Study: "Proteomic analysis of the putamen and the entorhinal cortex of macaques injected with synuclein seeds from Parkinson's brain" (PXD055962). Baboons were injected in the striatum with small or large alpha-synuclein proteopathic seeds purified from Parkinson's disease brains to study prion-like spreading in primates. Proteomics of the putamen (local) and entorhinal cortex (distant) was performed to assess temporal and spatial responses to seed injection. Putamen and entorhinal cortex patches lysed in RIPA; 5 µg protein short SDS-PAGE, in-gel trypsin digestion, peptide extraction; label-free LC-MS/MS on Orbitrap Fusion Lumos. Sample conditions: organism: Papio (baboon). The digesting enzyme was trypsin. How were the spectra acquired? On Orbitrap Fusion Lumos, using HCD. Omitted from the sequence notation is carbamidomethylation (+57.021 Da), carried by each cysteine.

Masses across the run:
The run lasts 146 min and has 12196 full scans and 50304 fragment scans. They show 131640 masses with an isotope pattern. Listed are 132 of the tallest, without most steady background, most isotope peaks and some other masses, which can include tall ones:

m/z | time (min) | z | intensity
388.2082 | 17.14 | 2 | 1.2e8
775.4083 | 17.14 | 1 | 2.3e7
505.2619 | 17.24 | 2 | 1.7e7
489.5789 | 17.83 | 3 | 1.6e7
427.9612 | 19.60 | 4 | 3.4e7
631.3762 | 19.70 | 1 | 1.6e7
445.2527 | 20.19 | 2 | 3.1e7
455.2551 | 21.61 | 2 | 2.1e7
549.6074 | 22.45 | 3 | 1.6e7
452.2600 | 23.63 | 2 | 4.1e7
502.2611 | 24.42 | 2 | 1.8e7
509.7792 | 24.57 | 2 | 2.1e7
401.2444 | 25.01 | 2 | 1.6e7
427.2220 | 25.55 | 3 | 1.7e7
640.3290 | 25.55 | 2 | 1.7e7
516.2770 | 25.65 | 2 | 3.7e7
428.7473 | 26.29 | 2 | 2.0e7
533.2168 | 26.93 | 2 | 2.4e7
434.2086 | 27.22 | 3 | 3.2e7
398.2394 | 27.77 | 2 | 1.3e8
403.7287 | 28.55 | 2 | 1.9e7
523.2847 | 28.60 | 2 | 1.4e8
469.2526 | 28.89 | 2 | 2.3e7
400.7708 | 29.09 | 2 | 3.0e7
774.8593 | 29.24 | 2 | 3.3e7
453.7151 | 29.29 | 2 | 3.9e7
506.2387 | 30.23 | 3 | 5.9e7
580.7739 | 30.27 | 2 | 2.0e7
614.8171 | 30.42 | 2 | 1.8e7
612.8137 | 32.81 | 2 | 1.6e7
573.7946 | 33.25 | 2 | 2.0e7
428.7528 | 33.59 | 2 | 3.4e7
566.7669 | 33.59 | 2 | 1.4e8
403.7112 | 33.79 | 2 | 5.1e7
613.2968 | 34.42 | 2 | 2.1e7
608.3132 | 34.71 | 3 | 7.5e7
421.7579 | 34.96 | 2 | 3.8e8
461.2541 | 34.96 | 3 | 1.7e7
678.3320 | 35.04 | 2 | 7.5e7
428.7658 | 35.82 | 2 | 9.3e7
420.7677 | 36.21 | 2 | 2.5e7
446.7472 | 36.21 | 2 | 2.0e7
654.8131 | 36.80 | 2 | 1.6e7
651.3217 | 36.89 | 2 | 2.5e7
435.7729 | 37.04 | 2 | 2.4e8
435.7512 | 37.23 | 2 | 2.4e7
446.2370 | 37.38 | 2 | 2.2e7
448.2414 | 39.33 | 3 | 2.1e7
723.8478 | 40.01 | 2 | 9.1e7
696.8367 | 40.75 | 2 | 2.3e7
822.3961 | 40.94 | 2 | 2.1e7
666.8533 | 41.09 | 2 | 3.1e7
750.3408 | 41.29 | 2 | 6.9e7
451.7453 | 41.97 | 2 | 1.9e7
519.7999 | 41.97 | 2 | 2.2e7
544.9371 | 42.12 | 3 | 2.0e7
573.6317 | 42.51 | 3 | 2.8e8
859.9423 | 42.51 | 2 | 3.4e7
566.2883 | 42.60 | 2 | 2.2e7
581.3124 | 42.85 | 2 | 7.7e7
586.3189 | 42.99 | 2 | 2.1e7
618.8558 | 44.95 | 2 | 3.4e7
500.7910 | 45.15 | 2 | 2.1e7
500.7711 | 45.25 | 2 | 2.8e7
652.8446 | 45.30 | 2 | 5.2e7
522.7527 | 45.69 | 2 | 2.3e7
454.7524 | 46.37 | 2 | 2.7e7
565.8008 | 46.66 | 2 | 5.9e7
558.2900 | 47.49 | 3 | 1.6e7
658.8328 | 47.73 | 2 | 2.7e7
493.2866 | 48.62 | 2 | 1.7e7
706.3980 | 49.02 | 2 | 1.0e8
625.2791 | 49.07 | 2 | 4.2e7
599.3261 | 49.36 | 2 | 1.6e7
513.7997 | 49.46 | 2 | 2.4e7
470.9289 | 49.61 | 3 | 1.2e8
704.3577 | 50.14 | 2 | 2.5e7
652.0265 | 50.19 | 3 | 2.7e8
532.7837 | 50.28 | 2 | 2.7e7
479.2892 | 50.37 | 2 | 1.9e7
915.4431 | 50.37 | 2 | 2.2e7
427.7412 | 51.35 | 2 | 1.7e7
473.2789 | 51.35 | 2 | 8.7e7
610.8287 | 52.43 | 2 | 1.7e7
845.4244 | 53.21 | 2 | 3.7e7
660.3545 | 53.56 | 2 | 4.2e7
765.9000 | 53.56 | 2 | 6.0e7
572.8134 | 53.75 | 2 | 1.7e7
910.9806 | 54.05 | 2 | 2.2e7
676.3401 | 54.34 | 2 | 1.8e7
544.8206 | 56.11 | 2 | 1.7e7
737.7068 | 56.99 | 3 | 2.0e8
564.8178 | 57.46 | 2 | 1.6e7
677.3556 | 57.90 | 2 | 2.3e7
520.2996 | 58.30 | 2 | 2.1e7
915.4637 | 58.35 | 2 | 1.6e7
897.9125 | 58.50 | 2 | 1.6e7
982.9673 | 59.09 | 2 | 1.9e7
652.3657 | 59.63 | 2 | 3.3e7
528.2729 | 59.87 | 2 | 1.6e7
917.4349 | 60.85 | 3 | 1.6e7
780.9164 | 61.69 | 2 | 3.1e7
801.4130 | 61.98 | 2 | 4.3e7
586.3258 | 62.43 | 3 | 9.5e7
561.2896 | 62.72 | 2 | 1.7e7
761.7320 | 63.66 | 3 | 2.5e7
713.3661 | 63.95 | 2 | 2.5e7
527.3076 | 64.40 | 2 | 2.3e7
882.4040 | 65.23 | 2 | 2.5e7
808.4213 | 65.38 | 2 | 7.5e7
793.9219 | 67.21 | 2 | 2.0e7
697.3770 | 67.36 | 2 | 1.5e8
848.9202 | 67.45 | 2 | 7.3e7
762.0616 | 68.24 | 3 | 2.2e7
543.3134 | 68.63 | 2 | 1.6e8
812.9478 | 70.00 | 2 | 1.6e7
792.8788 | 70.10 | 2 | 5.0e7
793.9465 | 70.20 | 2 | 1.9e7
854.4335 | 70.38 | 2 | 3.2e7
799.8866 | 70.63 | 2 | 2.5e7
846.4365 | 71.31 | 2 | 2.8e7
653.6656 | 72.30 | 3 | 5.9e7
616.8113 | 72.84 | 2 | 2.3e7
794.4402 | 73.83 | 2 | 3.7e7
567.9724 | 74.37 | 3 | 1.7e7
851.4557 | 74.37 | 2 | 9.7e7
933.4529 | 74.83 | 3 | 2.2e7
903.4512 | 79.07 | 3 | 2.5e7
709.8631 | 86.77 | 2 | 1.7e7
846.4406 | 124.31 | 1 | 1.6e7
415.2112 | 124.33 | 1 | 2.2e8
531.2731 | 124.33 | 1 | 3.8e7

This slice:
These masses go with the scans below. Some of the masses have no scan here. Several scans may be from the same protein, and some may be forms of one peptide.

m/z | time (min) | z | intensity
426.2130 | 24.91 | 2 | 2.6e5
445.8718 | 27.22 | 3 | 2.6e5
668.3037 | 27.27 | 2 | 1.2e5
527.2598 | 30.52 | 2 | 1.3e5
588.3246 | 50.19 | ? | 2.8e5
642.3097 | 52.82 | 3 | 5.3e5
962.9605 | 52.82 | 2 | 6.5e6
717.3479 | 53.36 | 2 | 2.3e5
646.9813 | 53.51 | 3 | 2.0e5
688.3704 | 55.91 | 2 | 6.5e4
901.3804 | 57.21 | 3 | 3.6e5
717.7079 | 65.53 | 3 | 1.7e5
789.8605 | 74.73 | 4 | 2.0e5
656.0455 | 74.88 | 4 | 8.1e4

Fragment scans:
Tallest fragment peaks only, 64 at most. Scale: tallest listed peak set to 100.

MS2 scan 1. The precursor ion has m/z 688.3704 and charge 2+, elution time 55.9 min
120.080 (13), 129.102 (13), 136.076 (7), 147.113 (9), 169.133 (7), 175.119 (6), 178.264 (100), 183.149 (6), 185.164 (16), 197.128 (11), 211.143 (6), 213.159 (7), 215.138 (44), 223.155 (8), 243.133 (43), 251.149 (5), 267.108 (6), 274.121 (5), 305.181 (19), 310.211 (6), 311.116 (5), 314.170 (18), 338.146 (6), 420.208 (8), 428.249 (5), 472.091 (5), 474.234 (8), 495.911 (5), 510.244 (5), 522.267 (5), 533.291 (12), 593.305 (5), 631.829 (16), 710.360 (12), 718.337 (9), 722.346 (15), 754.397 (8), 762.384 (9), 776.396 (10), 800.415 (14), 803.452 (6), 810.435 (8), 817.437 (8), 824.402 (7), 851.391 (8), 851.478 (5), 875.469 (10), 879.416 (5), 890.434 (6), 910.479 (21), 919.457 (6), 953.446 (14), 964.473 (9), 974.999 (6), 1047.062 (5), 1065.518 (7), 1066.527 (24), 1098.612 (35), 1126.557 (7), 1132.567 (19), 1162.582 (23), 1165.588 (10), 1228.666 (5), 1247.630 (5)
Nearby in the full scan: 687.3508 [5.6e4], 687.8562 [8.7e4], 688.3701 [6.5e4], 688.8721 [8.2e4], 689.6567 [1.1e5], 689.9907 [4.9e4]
Fragment annotation: 175.119 -> y1, 710.360 -> y5, 824.402 -> y6, 953.446 -> y7, 1066.527 -> y8, 1165.588 -> y9, 631.829 -> y10++, 211.143 -> b2, 310.211 -> b3, 183.149 -> a2, 120.080 -> immonium F, 136.076 -> immonium Y
Best candidate: IPVIENPQYFR (0.99)
Protein: a variant or close relative of Tyrosine-protein kinase receptor (NTRK2, A0A2I3MH64, Papio anubis)
Probably co-isolated: LEAELAAHEPAIQGVLDTGK (3+), giving 147.113 -> y1, 243.133 -> b2, 305.181 -> y3, 314.170 -> b3, 420.208 -> y4, 533.291 -> y5, 817.437 -> y8, 964.473 -> b9, 1098.612 -> y11, 1132.567 -> b11

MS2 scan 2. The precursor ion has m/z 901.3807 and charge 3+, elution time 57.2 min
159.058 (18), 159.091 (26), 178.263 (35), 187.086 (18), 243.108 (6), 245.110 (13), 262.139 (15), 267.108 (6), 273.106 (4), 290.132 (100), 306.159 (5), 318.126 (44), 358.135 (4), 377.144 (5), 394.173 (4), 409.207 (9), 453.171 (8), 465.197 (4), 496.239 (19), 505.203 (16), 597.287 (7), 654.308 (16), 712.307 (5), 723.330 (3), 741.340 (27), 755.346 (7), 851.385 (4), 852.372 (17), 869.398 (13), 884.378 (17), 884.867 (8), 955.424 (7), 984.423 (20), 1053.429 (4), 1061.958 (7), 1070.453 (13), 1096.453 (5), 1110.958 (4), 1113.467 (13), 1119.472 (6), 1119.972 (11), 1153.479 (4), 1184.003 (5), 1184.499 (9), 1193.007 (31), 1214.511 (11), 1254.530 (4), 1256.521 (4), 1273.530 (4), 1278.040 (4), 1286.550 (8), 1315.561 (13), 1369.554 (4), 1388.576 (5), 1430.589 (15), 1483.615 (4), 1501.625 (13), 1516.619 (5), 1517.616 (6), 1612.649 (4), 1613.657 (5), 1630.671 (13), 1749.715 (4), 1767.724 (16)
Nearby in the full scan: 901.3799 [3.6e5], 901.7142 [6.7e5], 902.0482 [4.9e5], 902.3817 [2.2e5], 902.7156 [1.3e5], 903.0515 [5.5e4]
Fragment annotation: 262.139 -> y2, 409.207 -> y3, 496.239 -> y4, 597.287 -> y5, 654.308 -> y6, 741.340 -> y7, 869.398 -> y8, 984.423 -> y9, 1113.467 -> y10, 1214.511 -> y11, 1315.561 -> y12, 1430.589 -> y13, 1501.625 -> y14, 1630.671 -> y15, 1767.724 -> y16, 1061.958 -> y19++, 1119.472 -> y20++, 1193.007 -> y21++, 318.126 -> b2, 465.197 -> b3, 1053.429 -> b18++, 245.110 -> y2-NH3, 723.330 -> y7-H2O, 851.385 -> y8-H2O, 852.372 -> y8-NH3, 1483.615 -> y14-H2O, 1612.649 -> y15-H2O, 1749.715 -> y16-H2O, 1110.958 -> y20-NH3++, 1184.003 -> y21-H2O++, 1254.530 -> b10-H2O, 1369.554 -> b11-H2O, 290.132 -> a2, 243.108 -> int. NQ, 267.108 -> int. HE, 358.135 -> int. DNQ, 377.144 -> int. FDN, 453.171 -> int. HEAD, 505.203 -> int. FDNQ, 159.091 -> immonium W, 1119.972 -> y20++ iso1, 1184.499 -> y21-H2O++ iso1, 1613.657 -> y15-H2O iso1
Best candidate: MWFDNQIHEADTTEDQSGTSFDK (0.99)
Protein: Sodium/potassium-transporting ATPase subunit alpha (ATP1A3, A0A2I3LDI5, Papio anubis)

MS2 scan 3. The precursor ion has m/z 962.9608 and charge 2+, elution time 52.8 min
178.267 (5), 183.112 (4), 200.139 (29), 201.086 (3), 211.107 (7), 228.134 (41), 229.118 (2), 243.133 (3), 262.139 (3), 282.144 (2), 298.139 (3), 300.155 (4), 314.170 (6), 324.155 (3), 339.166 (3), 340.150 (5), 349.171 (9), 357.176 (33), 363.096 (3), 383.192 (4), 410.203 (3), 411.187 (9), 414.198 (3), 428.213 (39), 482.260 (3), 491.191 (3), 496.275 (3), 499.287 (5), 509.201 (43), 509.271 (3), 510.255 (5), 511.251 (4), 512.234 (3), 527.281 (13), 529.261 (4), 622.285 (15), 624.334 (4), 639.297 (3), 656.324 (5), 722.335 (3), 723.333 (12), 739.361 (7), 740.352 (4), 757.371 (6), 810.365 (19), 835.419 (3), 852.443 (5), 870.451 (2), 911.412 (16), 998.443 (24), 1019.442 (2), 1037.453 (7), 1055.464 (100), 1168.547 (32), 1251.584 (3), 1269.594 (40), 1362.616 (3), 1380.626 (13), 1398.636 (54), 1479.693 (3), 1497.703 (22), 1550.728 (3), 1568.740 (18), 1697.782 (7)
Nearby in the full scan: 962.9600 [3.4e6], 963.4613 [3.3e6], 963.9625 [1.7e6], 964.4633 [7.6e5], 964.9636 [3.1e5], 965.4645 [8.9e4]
Fragment annotation: 262.139 -> y2, 349.171 -> y3, 509.201 -> y4, 622.285 -> y5, 723.333 -> y6, 810.365 -> y7, 911.412 -> y8, 998.443 -> y9, 1055.464 -> y10, 1168.547 -> y11, 1269.594 -> y12, 1398.636 -> y13, 1497.703 -> y14, 1568.740 -> y15, 1697.782 -> y16, 228.134 -> b2, 357.176 -> b3, 428.213 -> b4, 527.281 -> b5, 656.324 -> b6, 757.371 -> b7, 870.451 -> b8, 491.191 -> y4-H2O, 1037.453 -> y10-H2O, 1251.584 -> y12-H2O, 1380.626 -> y13-H2O, 1479.693 -> y14-H2O, 1550.728 -> y15-H2O, 211.107 -> b2-NH3, 339.166 -> b3-H2O, 340.150 -> b3-NH3, 410.203 -> b4-H2O, 411.187 -> b4-NH3, 509.271 -> b5-H2O, 510.255 -> b5-NH3, 639.297 -> b6-NH3, 739.361 -> b7-H2O, 852.443 -> b8-H2O, 200.139 -> a2, 499.287 -> a5, 201.086 -> int. EA, 229.118 -> int. VE, 243.133 -> int. LE, 282.144 -> int. EAV-H2O, 300.155 -> int. EAV, 314.170 -> int. LEA, 363.096 -> int. CSD
Best candidate: NLEAVETLGSTSTICSDK (0.99)
Protein: Sodium/potassium-transporting ATPase subunit alpha (ATP1A3, A0A2I3LDI5, Papio anubis)

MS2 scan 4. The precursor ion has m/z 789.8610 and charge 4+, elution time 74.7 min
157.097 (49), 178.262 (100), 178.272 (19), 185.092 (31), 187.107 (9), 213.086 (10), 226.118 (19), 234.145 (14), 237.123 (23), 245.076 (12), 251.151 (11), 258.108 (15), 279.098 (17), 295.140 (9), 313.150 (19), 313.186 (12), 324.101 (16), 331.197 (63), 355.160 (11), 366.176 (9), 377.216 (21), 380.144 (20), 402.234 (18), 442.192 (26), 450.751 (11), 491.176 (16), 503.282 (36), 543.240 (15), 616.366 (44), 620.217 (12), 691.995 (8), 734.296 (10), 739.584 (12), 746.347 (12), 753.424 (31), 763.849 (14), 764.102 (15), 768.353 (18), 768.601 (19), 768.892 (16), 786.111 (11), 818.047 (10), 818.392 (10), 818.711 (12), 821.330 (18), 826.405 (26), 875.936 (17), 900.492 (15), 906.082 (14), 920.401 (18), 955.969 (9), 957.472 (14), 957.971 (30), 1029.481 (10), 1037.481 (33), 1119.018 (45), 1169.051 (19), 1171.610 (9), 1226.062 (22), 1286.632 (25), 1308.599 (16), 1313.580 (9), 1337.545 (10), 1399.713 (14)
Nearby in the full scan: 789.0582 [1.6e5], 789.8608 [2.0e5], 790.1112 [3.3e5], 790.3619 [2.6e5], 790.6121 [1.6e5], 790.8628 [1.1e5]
Fragment annotation: 234.145 -> y2, 331.197 -> y3, 402.234 -> y4, 503.282 -> y5, 616.366 -> y6, 753.424 -> y7, 377.216 -> y7++, 900.492 -> y8, 450.751 -> y8++, 1171.610 -> y11, 1286.632 -> y12, 1399.713 -> y13, 768.892 -> y14++, 826.405 -> y15++, 875.936 -> y16++, 957.472 -> y17++, 1037.481 -> y18++, 691.995 -> y18+++, 1119.018 -> y19++, 746.347 -> y19+++, 1226.062 -> y21++, 185.092 -> b2, 313.150 -> b3, 442.192 -> b4, 543.240 -> b5, 821.330 -> b7, 920.401 -> b8, 313.186 -> y3-H2O, 295.140 -> b3-H2O, 157.097 -> a2, 226.118 -> int. PQ, 251.151 -> int. HL, 258.108 -> int. QE, 279.098 -> int. YD, 324.101 -> int. YC, 355.160 -> int. PQE, 366.176 -> int. DHL, 380.144 -> int. TYD, 734.296 -> int. PQETYD, 957.971 -> y17++ iso1
Best candidate: SPQETYDVYCYVDHLDGDVFHLTAPSK (0.99)
Protein: Versican core protein (VCAN, A0A2I3M813, Papio anubis)

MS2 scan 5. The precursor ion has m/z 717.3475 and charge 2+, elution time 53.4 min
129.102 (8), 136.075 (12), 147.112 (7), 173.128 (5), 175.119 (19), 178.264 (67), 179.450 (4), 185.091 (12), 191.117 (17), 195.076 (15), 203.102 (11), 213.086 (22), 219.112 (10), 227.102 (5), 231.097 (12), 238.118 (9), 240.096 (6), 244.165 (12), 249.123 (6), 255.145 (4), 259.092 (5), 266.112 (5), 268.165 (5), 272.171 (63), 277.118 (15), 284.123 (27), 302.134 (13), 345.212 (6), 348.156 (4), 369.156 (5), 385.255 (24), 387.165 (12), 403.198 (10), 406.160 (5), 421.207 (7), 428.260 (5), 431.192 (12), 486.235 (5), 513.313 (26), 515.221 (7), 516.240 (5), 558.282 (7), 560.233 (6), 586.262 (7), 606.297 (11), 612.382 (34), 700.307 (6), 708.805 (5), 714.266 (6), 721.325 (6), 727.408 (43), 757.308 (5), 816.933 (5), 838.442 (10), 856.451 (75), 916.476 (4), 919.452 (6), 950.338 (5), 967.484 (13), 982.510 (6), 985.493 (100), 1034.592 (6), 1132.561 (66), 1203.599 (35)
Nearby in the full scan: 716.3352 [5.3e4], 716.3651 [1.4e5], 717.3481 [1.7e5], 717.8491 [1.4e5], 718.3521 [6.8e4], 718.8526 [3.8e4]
Fragment annotation: 175.119 -> y1, 272.171 -> y2, 385.255 -> y3, 513.313 -> y4, 612.382 -> y5, 727.408 -> y6, 856.451 -> y7, 985.493 -> y8, 1132.561 -> y9, 1203.599 -> y10, 231.097 -> b2, 302.134 -> b3, 255.145 -> y2-NH3, 838.442 -> y7-H2O, 967.484 -> y8-H2O, 213.086 -> b2-H2O, 284.123 -> b3-H2O, 431.192 -> b4-H2O, 560.233 -> b5-H2O, 203.102 -> a2, 191.117 -> int. AF-CO, 219.112 -> int. AF, 249.123 -> int. FE-CO, 259.092 -> int. EE, 277.118 -> int. FE, 348.156 -> int. AFE, 406.160 -> int. FEE
Best candidate: ETAFEEDVQLPR (0.99)
Protein: G protein-coupled receptor class C group 5 member B (GPRC5B, A0A2I3LSP6, Papio anubis)

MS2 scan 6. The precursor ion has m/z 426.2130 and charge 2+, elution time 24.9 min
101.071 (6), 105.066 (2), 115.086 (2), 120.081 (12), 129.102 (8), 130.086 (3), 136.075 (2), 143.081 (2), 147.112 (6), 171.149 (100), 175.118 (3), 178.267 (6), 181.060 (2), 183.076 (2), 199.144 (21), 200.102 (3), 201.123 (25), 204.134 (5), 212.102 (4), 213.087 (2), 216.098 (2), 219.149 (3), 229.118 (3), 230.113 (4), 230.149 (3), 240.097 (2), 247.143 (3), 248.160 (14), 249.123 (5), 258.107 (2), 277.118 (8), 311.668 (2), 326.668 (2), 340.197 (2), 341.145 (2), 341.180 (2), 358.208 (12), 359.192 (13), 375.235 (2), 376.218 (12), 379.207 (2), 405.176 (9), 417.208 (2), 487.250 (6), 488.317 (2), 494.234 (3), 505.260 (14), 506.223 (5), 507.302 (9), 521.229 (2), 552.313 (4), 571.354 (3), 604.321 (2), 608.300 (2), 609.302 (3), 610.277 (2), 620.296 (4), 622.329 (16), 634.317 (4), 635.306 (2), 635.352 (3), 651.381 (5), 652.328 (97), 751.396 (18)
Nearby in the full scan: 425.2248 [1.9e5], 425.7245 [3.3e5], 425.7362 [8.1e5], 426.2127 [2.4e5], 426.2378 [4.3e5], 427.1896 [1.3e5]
Fragment annotation: 147.112 -> y1, 204.134 -> y2, 610.277 -> y6, 143.081 -> b2, 129.102 -> y1-H2O, 130.086 -> y1-NH3, 115.086 -> a2, 417.208 -> p-H2O++
Best candidate: AAVPDAVGK with an aluminium ion in place of three protons (+23.958 Da) (unlocalised) (0.40)
Protein: Sodium/potassium-transporting ATPase subunit alpha (ATP1A3, A0A2I3LDI5, Papio anubis), if the peptide is right

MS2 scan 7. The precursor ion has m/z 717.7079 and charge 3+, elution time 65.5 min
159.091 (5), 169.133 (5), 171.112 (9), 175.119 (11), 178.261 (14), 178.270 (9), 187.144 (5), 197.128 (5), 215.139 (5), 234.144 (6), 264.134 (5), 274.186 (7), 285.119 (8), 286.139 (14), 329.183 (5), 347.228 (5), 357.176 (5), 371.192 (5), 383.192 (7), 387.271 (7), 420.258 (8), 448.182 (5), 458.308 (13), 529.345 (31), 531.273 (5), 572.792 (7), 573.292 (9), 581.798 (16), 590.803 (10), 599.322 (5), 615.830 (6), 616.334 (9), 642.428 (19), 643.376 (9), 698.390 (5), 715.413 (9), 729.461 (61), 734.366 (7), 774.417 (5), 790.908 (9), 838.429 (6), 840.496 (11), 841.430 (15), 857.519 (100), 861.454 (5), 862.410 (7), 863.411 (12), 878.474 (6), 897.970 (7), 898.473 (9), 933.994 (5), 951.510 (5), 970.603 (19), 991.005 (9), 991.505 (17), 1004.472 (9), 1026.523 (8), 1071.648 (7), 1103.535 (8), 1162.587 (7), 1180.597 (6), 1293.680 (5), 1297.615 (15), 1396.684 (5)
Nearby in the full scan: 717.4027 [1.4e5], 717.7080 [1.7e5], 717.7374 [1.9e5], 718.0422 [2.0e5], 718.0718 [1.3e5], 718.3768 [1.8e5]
Fragment annotation: 234.144 -> y2, 347.228 -> y3, 643.376 -> y6, 774.417 -> y7, 1004.472 -> y9, 1103.535 -> y10, 1297.615 -> y12, 1396.684 -> y13, 734.366 -> y14++, 790.908 -> y15++, 841.430 -> y16++, 897.970 -> y17++, 991.005 -> y19++, 1026.523 -> y20++, 171.112 -> b2, 286.139 -> b3, 357.176 -> b4, 329.183 -> a4, 371.192 -> int. ADAL, 898.473 -> y17++ iso1, 991.505 -> y19++ iso1
Best candidate: VADALTLAVGHVDDMPQALSK (0.99)
Protein: Hemoglobin subunit alpha (HBA, P63111, Papio anubis) (or a close relative)
Probably co-isolated: QYKPVVYSNTIQSLAAIVR (3+), giving 175.119 -> y1, 274.186 -> y2, 387.271 -> y3, 458.308 -> y4, 529.345 -> y5, 642.428 -> y6, 715.413 -> b6, 729.461 -> y7, 857.519 -> y8, 878.474 -> b7, 970.603 -> y9, 1071.648 -> y10, 1180.597 -> b10, 1293.680 -> b11

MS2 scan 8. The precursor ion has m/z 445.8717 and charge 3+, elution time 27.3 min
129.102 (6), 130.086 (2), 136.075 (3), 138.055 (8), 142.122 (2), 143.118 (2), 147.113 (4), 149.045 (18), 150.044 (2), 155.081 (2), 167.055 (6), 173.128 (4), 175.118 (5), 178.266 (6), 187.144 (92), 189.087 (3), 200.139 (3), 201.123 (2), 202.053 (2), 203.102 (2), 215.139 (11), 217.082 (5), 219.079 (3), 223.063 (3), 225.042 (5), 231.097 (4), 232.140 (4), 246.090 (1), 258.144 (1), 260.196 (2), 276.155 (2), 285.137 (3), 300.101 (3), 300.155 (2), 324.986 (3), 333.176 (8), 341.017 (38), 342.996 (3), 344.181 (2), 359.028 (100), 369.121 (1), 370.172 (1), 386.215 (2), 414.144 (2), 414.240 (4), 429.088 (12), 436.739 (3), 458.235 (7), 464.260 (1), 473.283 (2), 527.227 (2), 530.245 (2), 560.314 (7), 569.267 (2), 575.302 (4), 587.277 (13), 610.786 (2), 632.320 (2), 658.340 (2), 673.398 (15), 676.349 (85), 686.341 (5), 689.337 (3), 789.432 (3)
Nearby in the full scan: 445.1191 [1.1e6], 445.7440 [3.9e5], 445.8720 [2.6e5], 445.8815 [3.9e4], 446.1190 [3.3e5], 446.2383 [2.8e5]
Fragment annotation: 147.113 -> y1, 276.155 -> y2, 203.102 -> y3++, 129.102 -> b2++, 130.086 -> y1-NH3, 258.144 -> y2-H2O
Best candidate: KKECCAGPEEK (0.90)
Protein: Pecanex-like protein (PCNX1, A0A8I5MX28, Papio anubis)
Probably co-isolated: TITELGEK (2+), giving 215.139 -> b2, 333.176 -> y3, 575.302 -> y5, 676.349 -> y6, 789.432 -> y7

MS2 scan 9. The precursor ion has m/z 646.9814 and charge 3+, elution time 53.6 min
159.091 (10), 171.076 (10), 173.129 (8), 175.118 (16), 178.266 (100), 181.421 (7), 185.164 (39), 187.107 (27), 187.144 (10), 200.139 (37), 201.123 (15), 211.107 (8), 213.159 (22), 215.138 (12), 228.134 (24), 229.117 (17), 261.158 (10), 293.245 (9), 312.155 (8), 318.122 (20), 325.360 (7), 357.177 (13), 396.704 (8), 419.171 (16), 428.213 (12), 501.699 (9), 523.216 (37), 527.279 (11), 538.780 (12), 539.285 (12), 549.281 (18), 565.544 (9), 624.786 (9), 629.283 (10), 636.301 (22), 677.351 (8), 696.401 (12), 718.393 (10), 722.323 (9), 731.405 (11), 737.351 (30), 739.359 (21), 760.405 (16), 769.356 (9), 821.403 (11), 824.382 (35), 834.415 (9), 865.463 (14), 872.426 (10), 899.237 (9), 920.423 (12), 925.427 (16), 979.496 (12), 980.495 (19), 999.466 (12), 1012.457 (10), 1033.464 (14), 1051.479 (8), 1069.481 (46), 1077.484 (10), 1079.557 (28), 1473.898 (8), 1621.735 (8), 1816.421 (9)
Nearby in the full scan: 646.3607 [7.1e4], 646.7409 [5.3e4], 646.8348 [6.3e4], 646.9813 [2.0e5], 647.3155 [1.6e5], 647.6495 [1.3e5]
Fragment annotation: nothing assigned
Best candidate: not identified

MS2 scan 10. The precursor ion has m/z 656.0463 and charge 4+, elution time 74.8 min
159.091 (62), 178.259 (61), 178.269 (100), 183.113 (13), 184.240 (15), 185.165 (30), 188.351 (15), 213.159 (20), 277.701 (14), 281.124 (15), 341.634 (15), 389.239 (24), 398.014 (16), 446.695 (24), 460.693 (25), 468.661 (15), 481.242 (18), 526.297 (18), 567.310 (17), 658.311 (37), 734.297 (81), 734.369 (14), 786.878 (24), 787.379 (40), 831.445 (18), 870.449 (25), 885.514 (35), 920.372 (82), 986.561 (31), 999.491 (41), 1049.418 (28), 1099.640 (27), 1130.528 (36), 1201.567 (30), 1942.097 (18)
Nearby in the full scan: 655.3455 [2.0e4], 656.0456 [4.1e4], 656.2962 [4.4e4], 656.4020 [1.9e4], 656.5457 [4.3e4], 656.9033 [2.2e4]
Fragment annotation: 389.239 -> y3, 526.297 -> y4, 870.449 -> y7, 999.491 -> y8, 1130.528 -> y9, 1201.567 -> y10, 658.311 -> y11++, 786.878 -> y14++, 734.297 -> b6, 920.372 -> b7, 460.693 -> b7++, 1049.418 -> b8, 159.091 -> immonium W, 787.379 -> y14++ iso1
Best candidate: KPDYDDWESGLNAMECALHLEK (0.90)
Protein: Ferritin (FTH1, A0A096MPD7, Papio anubis)

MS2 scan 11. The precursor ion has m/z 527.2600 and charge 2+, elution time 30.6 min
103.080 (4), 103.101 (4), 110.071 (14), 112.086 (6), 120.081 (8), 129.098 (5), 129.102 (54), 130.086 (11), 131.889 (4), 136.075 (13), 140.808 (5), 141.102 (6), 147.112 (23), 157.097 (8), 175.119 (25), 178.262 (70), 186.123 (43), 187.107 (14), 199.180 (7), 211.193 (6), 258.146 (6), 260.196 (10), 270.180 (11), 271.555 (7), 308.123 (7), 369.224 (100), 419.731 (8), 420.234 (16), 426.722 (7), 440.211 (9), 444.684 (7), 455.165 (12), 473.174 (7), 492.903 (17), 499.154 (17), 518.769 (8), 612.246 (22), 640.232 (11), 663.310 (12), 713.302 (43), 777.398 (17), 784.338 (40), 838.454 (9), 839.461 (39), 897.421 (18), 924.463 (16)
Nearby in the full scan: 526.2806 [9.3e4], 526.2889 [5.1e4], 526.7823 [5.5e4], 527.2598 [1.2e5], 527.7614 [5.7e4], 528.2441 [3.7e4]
Fragment annotation: 175.119 -> y1, 612.246 -> y4, 713.302 -> y5, 784.338 -> y6, 897.421 -> y7, 157.097 -> b2, 270.180 -> b3, 440.211 -> y7-H2O++, 129.102 -> a2, 112.086 -> immonium R-NH3, 136.075 -> immonium Y
Best candidate: GVLATCYNR (0.99)
Protein: EARP and GARP complex-interacting protein 1 (EIPR1, A0A2I3M1R5, Papio anubis)

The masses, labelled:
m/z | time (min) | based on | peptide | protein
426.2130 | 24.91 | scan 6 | AAVPDAVGK and an aluminium ion in place of three protons (+23.958 Da), position not fixed by the fragments (only a guess) | ATP1A3, if the peptide is right
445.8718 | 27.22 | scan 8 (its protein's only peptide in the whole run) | KKECCAGPEEK | PCNX1 (rests on one peptide)
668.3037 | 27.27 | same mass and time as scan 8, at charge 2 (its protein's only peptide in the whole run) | KKECCAGPEEK | PCNX1 (rests on one peptide)
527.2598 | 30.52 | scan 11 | GVLATCYNR | EIPR1
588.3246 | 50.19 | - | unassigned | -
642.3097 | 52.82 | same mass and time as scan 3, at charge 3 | NLEAVETLGSTSTICSDK | ATP1A3
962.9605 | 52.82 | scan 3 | NLEAVETLGSTSTICSDK | ATP1A3
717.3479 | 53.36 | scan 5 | ETAFEEDVQLPR | GPRC5B
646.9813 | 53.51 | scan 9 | unassigned | -
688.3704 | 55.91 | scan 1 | IPVIENPQYFR | a variant or close relative of NTRK2
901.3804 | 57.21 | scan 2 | MWFDNQIHEADTTEDQSGTSFDK | ATP1A3
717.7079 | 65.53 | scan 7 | VADALTLAVGHVDDMPQALSK | HBA (or a close relative)
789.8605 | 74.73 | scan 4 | SPQETYDVYCYVDHLDGDVFHLTAPSK | VCAN
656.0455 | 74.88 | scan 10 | KPDYDDWESGLNAMECALHLEK | FTH1

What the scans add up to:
- Scans 2 and 3: 2 peptides of Sodium/potassium-transporting ATPase subunit alpha (ATP1A3, A0A2I3LDI5, Papio anubis). These scans cover residues 363-380 and 394-416 of its 1026 residues. Scan 6 may belong here too.